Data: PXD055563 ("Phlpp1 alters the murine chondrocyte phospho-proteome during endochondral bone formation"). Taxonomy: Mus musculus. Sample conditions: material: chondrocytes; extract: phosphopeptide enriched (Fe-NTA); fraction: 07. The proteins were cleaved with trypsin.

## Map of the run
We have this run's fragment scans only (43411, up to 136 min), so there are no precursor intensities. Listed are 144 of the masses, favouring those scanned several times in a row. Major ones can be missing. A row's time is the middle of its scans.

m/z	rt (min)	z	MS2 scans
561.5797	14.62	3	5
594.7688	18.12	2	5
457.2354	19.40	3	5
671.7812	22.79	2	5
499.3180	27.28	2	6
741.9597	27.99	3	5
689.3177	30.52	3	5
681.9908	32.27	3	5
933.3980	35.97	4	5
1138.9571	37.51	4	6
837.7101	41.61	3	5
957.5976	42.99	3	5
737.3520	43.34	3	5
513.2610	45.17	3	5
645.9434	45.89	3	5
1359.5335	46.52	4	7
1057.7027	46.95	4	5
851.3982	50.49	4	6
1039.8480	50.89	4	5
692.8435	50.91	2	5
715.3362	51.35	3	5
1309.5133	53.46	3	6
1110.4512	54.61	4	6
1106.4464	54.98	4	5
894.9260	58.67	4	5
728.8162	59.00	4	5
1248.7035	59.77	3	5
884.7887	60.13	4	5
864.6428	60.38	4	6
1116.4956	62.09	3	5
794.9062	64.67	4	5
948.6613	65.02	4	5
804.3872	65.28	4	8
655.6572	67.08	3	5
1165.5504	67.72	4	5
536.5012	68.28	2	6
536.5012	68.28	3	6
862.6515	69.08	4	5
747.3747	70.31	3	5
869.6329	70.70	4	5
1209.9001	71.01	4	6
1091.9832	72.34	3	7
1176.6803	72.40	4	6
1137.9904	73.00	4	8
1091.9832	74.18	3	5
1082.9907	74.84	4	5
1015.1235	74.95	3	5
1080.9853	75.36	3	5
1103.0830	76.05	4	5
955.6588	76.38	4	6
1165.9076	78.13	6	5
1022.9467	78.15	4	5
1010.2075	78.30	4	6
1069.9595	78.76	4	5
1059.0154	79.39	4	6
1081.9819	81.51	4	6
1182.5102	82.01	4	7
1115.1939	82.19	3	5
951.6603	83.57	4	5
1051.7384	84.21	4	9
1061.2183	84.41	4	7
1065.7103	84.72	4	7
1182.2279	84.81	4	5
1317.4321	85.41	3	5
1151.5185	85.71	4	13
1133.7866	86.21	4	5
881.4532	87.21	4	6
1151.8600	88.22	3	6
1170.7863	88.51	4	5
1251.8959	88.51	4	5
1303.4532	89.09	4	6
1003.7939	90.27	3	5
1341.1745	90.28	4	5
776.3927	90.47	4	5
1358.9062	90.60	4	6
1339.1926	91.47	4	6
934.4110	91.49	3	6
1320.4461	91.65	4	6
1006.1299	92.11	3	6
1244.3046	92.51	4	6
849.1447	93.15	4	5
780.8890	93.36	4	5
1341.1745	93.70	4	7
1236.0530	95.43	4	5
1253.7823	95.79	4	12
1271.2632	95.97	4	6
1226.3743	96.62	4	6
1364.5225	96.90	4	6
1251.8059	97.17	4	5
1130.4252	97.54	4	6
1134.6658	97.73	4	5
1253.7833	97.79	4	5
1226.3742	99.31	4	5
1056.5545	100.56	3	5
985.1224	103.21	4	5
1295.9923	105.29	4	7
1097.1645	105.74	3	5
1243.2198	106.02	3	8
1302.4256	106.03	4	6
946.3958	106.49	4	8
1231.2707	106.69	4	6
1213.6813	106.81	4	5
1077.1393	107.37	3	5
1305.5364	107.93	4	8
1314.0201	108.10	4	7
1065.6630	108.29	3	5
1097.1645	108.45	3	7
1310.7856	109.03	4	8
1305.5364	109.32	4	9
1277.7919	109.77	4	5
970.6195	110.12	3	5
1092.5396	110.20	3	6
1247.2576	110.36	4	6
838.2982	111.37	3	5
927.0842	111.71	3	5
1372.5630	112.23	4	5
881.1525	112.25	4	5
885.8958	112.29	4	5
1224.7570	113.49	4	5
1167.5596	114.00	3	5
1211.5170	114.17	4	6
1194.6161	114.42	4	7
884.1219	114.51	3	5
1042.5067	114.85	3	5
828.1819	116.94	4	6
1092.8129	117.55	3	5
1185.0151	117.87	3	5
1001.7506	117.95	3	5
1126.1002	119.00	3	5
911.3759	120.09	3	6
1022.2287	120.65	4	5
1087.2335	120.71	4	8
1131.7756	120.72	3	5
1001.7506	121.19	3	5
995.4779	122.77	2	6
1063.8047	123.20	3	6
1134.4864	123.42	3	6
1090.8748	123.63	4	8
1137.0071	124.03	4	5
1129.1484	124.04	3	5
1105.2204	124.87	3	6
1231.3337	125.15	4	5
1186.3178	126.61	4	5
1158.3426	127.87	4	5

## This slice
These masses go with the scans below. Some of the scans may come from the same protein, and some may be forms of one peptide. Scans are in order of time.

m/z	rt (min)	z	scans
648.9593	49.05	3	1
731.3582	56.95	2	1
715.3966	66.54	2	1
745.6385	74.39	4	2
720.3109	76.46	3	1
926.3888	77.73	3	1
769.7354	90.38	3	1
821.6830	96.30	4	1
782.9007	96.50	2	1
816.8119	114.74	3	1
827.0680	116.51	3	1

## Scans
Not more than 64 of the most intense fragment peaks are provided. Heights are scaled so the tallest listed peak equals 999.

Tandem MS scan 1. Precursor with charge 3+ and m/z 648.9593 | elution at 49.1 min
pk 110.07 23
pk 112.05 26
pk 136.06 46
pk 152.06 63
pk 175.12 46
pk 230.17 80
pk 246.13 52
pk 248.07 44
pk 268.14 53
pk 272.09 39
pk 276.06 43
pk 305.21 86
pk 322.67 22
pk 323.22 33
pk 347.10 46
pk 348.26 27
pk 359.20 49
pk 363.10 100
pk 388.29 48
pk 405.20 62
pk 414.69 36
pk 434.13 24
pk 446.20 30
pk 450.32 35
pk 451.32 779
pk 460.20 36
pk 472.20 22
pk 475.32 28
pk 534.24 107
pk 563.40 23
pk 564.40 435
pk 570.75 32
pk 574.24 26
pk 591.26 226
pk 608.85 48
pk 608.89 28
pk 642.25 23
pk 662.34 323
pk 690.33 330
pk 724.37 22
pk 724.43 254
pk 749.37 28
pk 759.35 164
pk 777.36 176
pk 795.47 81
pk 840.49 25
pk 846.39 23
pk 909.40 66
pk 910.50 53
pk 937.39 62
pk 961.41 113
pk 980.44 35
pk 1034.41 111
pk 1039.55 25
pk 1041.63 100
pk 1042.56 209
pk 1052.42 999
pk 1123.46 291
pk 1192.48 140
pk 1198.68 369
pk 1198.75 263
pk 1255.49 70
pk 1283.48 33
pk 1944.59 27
What each peak is: 110.07: Imm-H | 248.07: int. SC[+57.0215] | 268.14: b2-H3PO4 | 276.06: int. C[+57.0215]D | 305.21: cleaved tag | 347.10: int. C[+57.0215]DA | 363.10: int. SC[+57.0215]D | 405.20: b3-H3PO4 | 434.13: int. SC[+57.0215]DA | 451.32: y1 | 534.24: b4-H3PO4 | 564.40: y2 | 591.26: b5-H3PO4 | 642.25: b11-H3PO4^2+ | 690.33: b6-H3PO4 | 724.43: y3 | 777.36: b7-H3PO4 | 795.47: y4 | 910.50: y5 | 937.39: b8-H3PO4 | 1052.42: b9-H3PO4 | 1123.46: b10-H3PO4 | 1283.48: b11-H3PO4
Suggested sequence: [+42.0106]-S[+79.9663]RHEGVSC[+57.0215]DAC[+57.0215]LK[+304.2071] (0.99)
Source protein: E3 ubiquitin-protein ligase KCMF1 (Kcmf1, Q80UY2)

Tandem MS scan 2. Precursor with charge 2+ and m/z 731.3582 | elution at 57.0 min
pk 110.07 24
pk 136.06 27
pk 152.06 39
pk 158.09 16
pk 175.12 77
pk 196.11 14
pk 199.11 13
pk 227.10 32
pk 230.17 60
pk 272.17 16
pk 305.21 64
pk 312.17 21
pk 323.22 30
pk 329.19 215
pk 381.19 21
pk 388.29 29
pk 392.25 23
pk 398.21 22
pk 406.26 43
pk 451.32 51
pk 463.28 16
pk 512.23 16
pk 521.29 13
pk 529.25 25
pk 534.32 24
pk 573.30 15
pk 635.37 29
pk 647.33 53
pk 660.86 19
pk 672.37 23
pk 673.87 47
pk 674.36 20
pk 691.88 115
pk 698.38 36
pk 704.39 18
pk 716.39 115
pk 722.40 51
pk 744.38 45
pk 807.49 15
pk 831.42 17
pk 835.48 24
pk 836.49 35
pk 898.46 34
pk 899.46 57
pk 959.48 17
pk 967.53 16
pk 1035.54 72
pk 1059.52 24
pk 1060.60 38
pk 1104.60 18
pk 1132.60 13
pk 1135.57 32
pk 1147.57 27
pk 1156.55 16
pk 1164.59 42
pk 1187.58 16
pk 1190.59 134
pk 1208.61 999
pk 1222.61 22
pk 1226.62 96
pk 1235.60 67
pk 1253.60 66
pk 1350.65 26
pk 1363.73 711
What each peak is: 158.09: y1-NH3 | 175.12: y1 | 305.21: cleaved tag | 312.17: y3-NH3 | 329.19: y3 | 398.21: y4-H3PO4 | 406.26: b1 | 529.25: y5-H3PO4 | 534.32: b2 | 635.37: b3 | 704.39: b4-H2O | 722.40: b4 | 807.49: a5 | 835.48: b5 | 1035.54: b7-H3PO4 | 1132.60: b8-H3PO4
Suggested sequence: [+304.2071]-TQTSLMS[+79.9663]PGR (0.99)
Source protein: Protein NPAT (Npat, Q8BMA5)

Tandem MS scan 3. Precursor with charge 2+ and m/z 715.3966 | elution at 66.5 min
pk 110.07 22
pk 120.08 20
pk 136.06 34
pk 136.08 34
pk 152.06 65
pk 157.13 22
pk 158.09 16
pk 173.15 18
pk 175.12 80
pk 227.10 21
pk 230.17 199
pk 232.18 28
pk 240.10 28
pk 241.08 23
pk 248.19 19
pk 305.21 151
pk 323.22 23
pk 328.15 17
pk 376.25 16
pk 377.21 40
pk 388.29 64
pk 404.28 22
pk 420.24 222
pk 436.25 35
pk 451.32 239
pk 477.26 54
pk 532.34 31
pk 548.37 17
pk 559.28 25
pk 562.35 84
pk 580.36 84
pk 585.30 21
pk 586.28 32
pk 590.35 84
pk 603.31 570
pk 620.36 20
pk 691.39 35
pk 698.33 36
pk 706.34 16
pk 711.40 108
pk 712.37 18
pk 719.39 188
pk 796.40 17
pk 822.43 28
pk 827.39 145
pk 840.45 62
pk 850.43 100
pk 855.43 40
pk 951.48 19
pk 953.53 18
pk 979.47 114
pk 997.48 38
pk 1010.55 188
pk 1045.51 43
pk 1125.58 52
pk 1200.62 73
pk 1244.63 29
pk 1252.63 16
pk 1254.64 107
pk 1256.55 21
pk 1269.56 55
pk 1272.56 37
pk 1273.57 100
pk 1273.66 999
What each peak is: 305.21: cleaved tag | 420.24: b1 | 451.32: y1 | 477.26: b2 | 562.35: a3 | 580.36: y2 | 590.35: b3 | 691.39: a4 | 711.40: y3 | 719.39: b4 | 822.43: y4-H2O | 840.45: y4 | 850.43: b5 | 951.48: a6 | 953.53: y5 | 979.47: b6 | 1010.55: y6
Suggested sequence: [+304.2071]-DGLEMEK[+304.2071] (0.99)
Source protein: Translationally-controlled tumor protein (Tpt1, P63028)

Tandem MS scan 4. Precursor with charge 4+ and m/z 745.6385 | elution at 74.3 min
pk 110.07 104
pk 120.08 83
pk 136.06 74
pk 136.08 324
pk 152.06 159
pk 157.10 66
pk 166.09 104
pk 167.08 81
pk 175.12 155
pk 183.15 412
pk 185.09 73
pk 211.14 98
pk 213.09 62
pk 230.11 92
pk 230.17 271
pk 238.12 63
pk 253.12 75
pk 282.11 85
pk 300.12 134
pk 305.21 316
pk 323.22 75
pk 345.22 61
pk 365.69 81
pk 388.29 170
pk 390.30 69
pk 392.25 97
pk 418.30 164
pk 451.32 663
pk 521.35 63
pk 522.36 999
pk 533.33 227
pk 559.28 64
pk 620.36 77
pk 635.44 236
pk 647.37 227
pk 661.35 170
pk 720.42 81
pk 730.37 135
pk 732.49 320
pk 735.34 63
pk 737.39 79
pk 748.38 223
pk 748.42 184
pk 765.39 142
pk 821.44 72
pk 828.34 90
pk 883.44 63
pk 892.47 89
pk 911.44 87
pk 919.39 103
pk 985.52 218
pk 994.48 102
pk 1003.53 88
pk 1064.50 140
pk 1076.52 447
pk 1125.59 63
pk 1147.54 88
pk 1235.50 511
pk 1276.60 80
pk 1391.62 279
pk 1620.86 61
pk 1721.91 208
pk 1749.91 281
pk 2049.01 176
What each peak is: 282.11: int. PSD-H2O | 300.12: int. PSD | 305.21: cleaved tag | 390.30: a1 | 418.30: b1 | 451.32: y1 | 522.36: y2 | 533.33: b2 | 635.44: y3 | 647.37: b3 | 720.42: a4 | 732.49: y4 | 748.42: b4 | 883.44: y13-NH3^2+ | 985.52: b7-H2O | 1003.53: b7 | 1620.86: b13-H3PO4 | 1749.91: b14-H3PO4 | 2049.01: b17-H3PO4
Suggested sequence: [+304.2071]-LDNTPASPPRS[+79.9663]PTEPSDTPIAK[+304.2071] (0.55) / [+304.2071]-LDNTPAS[+79.9663]PPRSPTEPSDTPIAK[+304.2071] (0.15) / [+304.2071]-LDNTPASPPRSPTEPSDT[+79.9663]PIAK[+304.2071] (0.10) / [+304.2071]-LDNTPASPPRSPT[+79.9663]EPSDTPIAK[+304.2071] (0.10)
The fragments leave the site open.
Source protein: Transforming, acidic coiled-coil containing protein 2 (Tacc2, E9Q8T1)

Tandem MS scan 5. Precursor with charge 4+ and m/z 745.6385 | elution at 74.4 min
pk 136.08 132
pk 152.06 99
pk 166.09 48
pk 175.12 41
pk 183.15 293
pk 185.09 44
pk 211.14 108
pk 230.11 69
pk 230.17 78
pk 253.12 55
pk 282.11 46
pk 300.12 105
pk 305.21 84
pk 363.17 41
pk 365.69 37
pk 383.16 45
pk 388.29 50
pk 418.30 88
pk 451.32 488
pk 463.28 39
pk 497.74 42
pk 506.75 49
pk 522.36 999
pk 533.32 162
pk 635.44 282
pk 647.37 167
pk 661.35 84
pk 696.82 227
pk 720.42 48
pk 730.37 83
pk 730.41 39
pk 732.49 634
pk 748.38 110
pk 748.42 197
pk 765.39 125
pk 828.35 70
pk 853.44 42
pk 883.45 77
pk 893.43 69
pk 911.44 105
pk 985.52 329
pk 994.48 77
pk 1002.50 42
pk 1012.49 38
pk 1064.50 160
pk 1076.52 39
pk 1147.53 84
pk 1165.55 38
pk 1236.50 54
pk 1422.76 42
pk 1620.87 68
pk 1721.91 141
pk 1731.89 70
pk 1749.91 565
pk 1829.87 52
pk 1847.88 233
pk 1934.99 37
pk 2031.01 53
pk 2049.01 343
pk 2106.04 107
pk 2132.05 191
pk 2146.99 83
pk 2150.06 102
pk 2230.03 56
What each peak is: 183.15: int. PI-CO | 185.09: int. SP | 211.14: int. PI | 282.11: int. PSD-H2O | 300.12: int. PSD | 305.21: cleaved tag | 418.30: b1 | 451.32: y1 | 522.36: y2 | 533.32: b2 | 635.44: y3 | 647.37: b3 | 720.42: a4 | 730.41: y11^2+ | 732.49: y4 | 748.42: b4 | 985.52: b7-H3PO4 | 1422.76: b11-H3PO4 | 1620.87: b13-H3PO4 | 1749.91: b14-H3PO4 | 1829.87: b14-H2O | 1847.88: b14 | 2049.01: b17-H3PO4 | 2146.99: b17 | 2150.06: b18-H3PO4 | 2230.03: b18-H2O
Suggested sequence: [+304.2071]-LDNTPAS[+79.9663]PPRSPTEPSDTPIAK[+304.2071] (0.70) / [+304.2071]-LDNTPASPPRS[+79.9663]PTEPSDTPIAK[+304.2071] (0.20) / [+304.2071]-LDNTPASPPRSPT[+79.9663]EPSDTPIAK[+304.2071] (0.10)
The fragments leave the site open.
Source protein: Transforming, acidic coiled-coil containing protein 2 (Tacc2, E9Q8T1)

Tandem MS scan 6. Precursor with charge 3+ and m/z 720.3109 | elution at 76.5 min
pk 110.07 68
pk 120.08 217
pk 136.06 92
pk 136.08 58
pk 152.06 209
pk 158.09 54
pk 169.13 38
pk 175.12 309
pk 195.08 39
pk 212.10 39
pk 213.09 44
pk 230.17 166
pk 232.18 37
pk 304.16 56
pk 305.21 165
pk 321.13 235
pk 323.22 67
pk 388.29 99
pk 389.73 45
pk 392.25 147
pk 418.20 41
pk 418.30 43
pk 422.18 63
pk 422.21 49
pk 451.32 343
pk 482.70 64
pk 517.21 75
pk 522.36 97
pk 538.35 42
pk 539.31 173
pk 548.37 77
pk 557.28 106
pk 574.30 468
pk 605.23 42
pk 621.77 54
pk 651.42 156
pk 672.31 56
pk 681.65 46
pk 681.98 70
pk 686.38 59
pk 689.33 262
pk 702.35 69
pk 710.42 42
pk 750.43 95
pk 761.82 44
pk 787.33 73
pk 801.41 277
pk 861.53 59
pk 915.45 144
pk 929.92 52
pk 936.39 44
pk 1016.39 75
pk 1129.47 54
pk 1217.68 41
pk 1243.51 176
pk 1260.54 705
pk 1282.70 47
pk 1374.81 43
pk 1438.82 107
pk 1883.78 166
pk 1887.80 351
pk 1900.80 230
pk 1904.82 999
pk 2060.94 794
What each peak is: 120.08: Imm-F | 158.09: y1-NH3 | 175.12: y1 | 304.16: y2 | 305.21: cleaved tag | 392.25: b1 | 482.70: y7^2+ | 517.21: y8-H3PO4^2+ | 539.31: b2 | 557.28: y4-NH3 | 574.30: y4 | 672.31: y5-NH3 | 686.38: b3 | 689.33: y5 | 761.82: y12-H3PO4^2+ | 787.33: y6-NH3 | 801.41: b4 | 915.45: b5 | 1260.54: y10-H3PO4
Suggested sequence: [+304.2071]-SFFDNIS[+79.9663]C[+57.0215]DDNRER (0.99)
Source protein: Protein LSM14 homolog A (Lsm14a, Q8K2F8)

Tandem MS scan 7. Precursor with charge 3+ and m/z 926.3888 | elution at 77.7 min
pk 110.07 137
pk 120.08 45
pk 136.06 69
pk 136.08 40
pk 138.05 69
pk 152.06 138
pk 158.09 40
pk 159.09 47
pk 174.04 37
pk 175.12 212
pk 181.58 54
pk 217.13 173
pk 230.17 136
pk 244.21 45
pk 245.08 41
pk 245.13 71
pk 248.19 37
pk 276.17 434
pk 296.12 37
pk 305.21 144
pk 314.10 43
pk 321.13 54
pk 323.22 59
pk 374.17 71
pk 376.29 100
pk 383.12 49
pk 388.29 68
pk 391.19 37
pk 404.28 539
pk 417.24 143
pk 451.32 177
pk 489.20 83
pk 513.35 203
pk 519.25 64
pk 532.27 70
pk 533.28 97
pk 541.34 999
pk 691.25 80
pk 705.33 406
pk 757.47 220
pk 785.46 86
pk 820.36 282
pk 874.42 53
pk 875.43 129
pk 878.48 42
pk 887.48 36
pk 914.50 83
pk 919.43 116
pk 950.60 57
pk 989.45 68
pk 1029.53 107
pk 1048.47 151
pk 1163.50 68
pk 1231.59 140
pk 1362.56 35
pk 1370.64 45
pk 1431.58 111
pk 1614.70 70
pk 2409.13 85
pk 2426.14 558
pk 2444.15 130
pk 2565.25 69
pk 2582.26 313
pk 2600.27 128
What each peak is: 110.07: Imm-H | 120.08: Imm-F | 158.09: y1-NH3 | 159.09: Imm-W | 175.12: y1 | 217.13: int. PF-CO | 245.08: int. ED | 245.13: int. PF | 276.17: y2 | 305.21: cleaved tag | 374.17: y3-NH3 | 376.29: a1 | 391.19: y3 | 404.28: b1 | 489.20: int. PFED | 513.35: a2 | 519.25: y4 | 541.34: b2 | 691.25: int. PFEDSD | 705.33: y5 | 757.47: a4 | 785.46: b4 | 820.36: y6 | 914.50: b5 | 919.43: y7 | 1029.53: b6 | 1048.47: y8 | 1163.50: y9 | 1231.59: b8
Suggested sequence: [+304.2071]-VHPFEDSDS[+79.9663]SEDEVDWQDTR (0.55) / [+304.2071]-VHPFEDSDSS[+79.9663]EDEVDWQDTR (0.40)
The fragments leave the site open.
Source protein: Serine/threonine-protein kinase RIO3 (Riok3, Q9DBU3)

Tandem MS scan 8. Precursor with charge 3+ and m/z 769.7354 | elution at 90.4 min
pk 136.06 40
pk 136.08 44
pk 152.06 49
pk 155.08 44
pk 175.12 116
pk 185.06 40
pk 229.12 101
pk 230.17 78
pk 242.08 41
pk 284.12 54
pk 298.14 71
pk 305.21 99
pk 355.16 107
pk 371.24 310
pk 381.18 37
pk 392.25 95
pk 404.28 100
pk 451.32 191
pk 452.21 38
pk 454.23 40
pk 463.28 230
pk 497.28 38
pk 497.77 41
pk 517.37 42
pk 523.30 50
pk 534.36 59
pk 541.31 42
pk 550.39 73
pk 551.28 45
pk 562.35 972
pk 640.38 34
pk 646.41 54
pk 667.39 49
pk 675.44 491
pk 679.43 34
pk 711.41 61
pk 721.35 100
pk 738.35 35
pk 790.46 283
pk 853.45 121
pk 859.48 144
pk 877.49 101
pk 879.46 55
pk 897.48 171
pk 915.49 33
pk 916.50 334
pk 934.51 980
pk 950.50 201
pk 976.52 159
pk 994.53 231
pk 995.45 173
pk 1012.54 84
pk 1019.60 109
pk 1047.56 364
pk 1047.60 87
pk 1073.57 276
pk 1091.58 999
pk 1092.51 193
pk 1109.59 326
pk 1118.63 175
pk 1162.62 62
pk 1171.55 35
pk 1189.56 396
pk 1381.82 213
What each peak is: 155.08: int. PG | 175.12: y1 | 229.12: int. LD | 284.12: int. PGE | 305.21: cleaved tag | 355.16: int. PGEA | 371.24: y3 | 381.18: int. PPGE | 392.25: b1 | 452.21: int. PPGEA | 454.23: int. PGEAV | 463.28: b2 | 497.77: y10-H3PO4^2+ | 534.36: a3 | 541.31: y5-H3PO4 | 551.28: int. PPGEAV | 562.35: b3 | 640.38: y6-H3PO4 | 675.44: b4 | 711.41: y7-H3PO4 | 738.35: y6 | 790.46: b5 | 859.48: b6-H2O | 877.49: b6 | 897.48: y9-H3PO4 | 916.50: b7-H2O | 934.51: b7 | 994.53: y10-H3PO4 | 995.45: y9 | 1019.60: a8 | 1047.60: b8 | 1091.58: y11-H3PO4 | 1092.51: y10 | 1118.63: b9 | 1162.62: y12-H3PO4 | 1171.55: y11-H2O | 1189.56: y11
Suggested sequence: [+304.2071]-SAVLDSGLAPPGEAVTS[+79.9663]PVR (0.90) / [+304.2071]-SAVLDSGLAPPGEAVT[+79.9663]SPVR (0.05)
The fragments leave the site open.
Source protein: MICAL-like protein 2 (Micall2, Q3TN34)

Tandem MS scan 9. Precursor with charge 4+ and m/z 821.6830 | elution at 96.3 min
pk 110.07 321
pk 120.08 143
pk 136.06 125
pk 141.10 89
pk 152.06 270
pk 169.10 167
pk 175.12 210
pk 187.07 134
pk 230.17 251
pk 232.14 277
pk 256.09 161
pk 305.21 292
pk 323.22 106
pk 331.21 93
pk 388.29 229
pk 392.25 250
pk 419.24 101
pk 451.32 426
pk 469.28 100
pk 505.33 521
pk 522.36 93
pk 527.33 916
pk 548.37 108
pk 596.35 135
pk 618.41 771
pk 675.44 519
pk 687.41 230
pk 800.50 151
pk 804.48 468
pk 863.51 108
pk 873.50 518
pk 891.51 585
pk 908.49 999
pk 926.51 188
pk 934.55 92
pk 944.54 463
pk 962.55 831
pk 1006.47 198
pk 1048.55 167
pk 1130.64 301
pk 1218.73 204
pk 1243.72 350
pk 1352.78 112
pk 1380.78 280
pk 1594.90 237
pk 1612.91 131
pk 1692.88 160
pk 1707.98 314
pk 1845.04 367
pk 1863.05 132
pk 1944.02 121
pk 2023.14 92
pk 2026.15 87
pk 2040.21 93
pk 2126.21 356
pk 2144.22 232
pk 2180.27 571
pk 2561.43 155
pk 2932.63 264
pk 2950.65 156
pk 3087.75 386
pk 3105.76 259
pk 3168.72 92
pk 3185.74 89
What each peak is: 110.07: Imm-H | 141.10: int. AP-CO | 169.10: int. AP | 175.12: y1 | 187.07: int. GE | 232.14: y2 | 305.21: cleaved tag | 331.21: y3 | 392.25: b1 | 419.24: int. PALH | 505.33: b2 | 527.33: y5 | 596.35: y6-H3PO4 | 618.41: b3 | 675.44: b4 | 804.48: b5 | 873.50: b6-H2O | 891.51: b6 | 908.49: y9-H3PO4 | 934.55: a7 | 944.54: b7-H2O | 962.55: b7 | 1006.47: y9 | 1130.64: b9 | 1243.72: b10 | 1352.78: a11 | 1380.78: b11 | 1692.88: y13-H3PO4 | 2040.21: b14 | 2180.27: b16-H3PO4
Suggested sequence: [+304.2071]-SLLGESAPALHLNK[+304.2071]GT[+79.9663]PSQS[+79.9663]PVVGR (0.98)
Source protein: Arf-GAP domain and FG repeat-containing protein 1 (Agfg1, Q8K2K6)

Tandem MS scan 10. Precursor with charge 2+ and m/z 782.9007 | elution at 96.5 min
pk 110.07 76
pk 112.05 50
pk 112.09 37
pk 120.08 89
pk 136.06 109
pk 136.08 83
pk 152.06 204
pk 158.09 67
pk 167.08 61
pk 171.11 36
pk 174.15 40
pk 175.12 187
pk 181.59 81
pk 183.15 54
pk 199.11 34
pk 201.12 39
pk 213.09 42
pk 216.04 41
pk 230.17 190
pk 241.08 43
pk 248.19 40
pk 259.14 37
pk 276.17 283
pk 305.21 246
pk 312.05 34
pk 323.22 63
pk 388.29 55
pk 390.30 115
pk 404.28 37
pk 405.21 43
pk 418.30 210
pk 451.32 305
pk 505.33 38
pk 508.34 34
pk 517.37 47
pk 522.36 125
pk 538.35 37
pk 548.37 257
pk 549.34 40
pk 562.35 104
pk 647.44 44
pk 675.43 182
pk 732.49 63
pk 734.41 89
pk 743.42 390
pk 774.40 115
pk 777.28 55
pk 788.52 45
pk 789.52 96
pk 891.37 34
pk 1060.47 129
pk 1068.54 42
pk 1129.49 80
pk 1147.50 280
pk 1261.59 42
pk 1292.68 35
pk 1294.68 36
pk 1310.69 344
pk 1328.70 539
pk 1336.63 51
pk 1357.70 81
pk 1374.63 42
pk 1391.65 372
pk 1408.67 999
What each peak is: 112.09: Imm-R-NH3 | 136.08: Imm-Y | 158.09: y1-NH3 | 175.12: y1 | 216.04: Imm-Y(ph) | 259.14: y2-NH3 | 276.17: y2 | 305.21: cleaved tag | 390.30: a1 | 405.21: y3 | 418.30: b1 | 505.33: b2 | 562.35: b3 | 647.44: a4 | 675.43: b4 | 777.28: y5 | 788.52: b5 | 1060.47: y8 | 1129.49: y9-H2O | 1147.50: y9
Suggested sequence: [+304.2071]-ISGLIY[+79.9663]EETR (0.99)
Source protein: Histone H4 (H4c1, P62806)

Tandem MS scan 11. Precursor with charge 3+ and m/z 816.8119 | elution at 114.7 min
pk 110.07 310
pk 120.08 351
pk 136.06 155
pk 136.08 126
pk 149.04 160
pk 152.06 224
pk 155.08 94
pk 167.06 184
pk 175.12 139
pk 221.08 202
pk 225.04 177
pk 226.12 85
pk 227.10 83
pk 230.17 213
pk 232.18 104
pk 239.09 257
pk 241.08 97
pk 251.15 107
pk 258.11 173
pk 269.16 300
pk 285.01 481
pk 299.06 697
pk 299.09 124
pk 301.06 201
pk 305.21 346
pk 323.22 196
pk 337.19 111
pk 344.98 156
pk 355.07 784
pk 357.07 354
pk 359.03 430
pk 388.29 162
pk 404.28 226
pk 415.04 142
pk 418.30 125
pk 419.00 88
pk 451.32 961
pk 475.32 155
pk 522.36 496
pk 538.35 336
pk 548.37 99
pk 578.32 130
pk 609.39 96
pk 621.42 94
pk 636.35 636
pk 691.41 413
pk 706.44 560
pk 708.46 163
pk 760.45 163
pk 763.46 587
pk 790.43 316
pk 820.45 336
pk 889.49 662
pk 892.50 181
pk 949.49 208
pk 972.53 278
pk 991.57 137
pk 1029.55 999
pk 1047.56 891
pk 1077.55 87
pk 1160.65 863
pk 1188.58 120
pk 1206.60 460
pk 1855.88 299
What each peak is: 226.12: int. GPA | 305.21: cleaved tag | 451.32: y1 | 538.35: y2 | 609.39: y3 | 636.35: b3 | 706.44: y4 | 763.46: y5 | 790.43: b5 | 889.49: b6 | 892.50: y6 | 972.53: b7-H2O | 991.57: y7 | 1029.55: b8-H2O | 1047.56: b8 | 1160.65: b9
Suggested sequence: [+304.2071]-TTEPGVTGLILAVEGPASK[+304.2071] (0.99)
Source protein: Protein RRP5 homolog (Pdcd11, Q6NS46)

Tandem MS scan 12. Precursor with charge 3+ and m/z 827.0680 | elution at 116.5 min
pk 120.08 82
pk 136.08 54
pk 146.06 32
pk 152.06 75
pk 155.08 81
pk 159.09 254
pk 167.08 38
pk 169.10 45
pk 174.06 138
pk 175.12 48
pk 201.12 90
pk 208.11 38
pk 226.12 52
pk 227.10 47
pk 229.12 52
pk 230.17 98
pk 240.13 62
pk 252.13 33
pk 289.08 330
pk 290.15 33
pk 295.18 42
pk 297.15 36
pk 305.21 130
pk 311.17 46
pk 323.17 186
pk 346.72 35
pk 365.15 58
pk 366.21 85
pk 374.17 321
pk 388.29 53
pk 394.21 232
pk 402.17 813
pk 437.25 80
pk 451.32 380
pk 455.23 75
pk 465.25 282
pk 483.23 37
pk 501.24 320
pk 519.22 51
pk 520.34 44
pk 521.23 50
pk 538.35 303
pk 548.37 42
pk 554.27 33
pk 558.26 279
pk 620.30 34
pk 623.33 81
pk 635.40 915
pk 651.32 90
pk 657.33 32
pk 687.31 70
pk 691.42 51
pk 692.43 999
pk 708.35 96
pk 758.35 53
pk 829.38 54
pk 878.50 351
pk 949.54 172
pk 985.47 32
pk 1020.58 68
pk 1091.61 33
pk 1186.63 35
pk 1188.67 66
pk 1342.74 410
What each peak is: 146.06: a1 | 155.08: int. PG | 159.09: Imm-W | 169.10: int. PA | 174.06: b1 | 201.12: int. DL-CO | 226.12: int. GPA | 227.10: int. PE | 229.12: int. DL | 240.13: int. PAA | 252.13: int. PGP | 289.08: b2 | 297.15: int. GPAA | 305.21: cleaved tag | 311.17: int. PAAA | 323.17: int. PGPA | 346.72: y4^2+ | 374.17: a3 | 394.21: int. PGPAA | 402.17: b3 | 451.32: y1 | 465.25: int. PGPAAA | 483.23: b4-H2O | 501.24: b4 | 520.34: y2-H2O | 538.35: y2 | 554.27: int. PAAAWG | 558.26: b5 | 635.40: y3 | 657.33: b6 | 692.43: y4 | 878.50: y5 | 949.54: y6 | 1020.58: y7 | 1091.61: y8 | 1188.67: y9 | 1342.74: y11
Suggested sequence: [+42.0106]-MDLVGVSS[+79.9663]PEPGPAAAWGPSK[+304.2071] (0.75) / [+42.0106]-MDLVGVS[+79.9663]SPEPGPAAAWGPSK[+304.2071] (0.20)
The fragments leave the site open.
Source protein: Serine/threonine-protein kinase RIO3 (Riok3, Q9DBU3)

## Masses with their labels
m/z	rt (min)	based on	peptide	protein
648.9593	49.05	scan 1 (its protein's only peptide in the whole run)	[+42.0106]-S[+79.9663]RHEGVSC[+57.0215]DAC[+57.0215]LK[+304.2071]	Kcmf1 (rests on one peptide)
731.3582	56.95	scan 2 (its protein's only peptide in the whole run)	[+304.2071]-TQTSLMS[+79.9663]PGR	Npat (rests on one peptide)
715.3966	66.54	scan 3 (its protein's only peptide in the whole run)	[+304.2071]-DGLEMEK[+304.2071]	Tpt1 (rests on one peptide)
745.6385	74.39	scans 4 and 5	[+304.2071]-LDNTPAS[+79.9663]PPRSPTEPSDTPIAK[+304.2071] (site uncertain)	Tacc2
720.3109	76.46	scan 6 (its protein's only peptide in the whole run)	[+304.2071]-SFFDNIS[+79.9663]C[+57.0215]DDNRER	Lsm14a (rests on one peptide)
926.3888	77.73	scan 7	[+304.2071]-VHPFEDSDS[+79.9663]SEDEVDWQDTR (site uncertain)	Riok3
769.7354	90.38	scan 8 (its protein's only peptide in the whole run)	[+304.2071]-SAVLDSGLAPPGEAVTS[+79.9663]PVR (site uncertain)	Micall2 (rests on one peptide)
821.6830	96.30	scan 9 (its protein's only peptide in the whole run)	[+304.2071]-SLLGESAPALHLNK[+304.2071]GT[+79.9663]PSQS[+79.9663]PVVGR	Agfg1 (rests on one peptide)
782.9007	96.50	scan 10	[+304.2071]-ISGLIY[+79.9663]EETR	H4c1
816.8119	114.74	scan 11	[+304.2071]-TTEPGVTGLILAVEGPASK[+304.2071]	Pdcd11
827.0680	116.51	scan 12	[+42.0106]-MDLVGVSS[+79.9663]PEPGPAAAWGPSK[+304.2071] (site uncertain)	Riok3

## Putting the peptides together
- Scans 7 and 12: 2 peptides of Serine/threonine-protein kinase RIO3 (Riok3, Q9DBU3). These scans cover residues 1-21 and 119-138 of its 519 residues.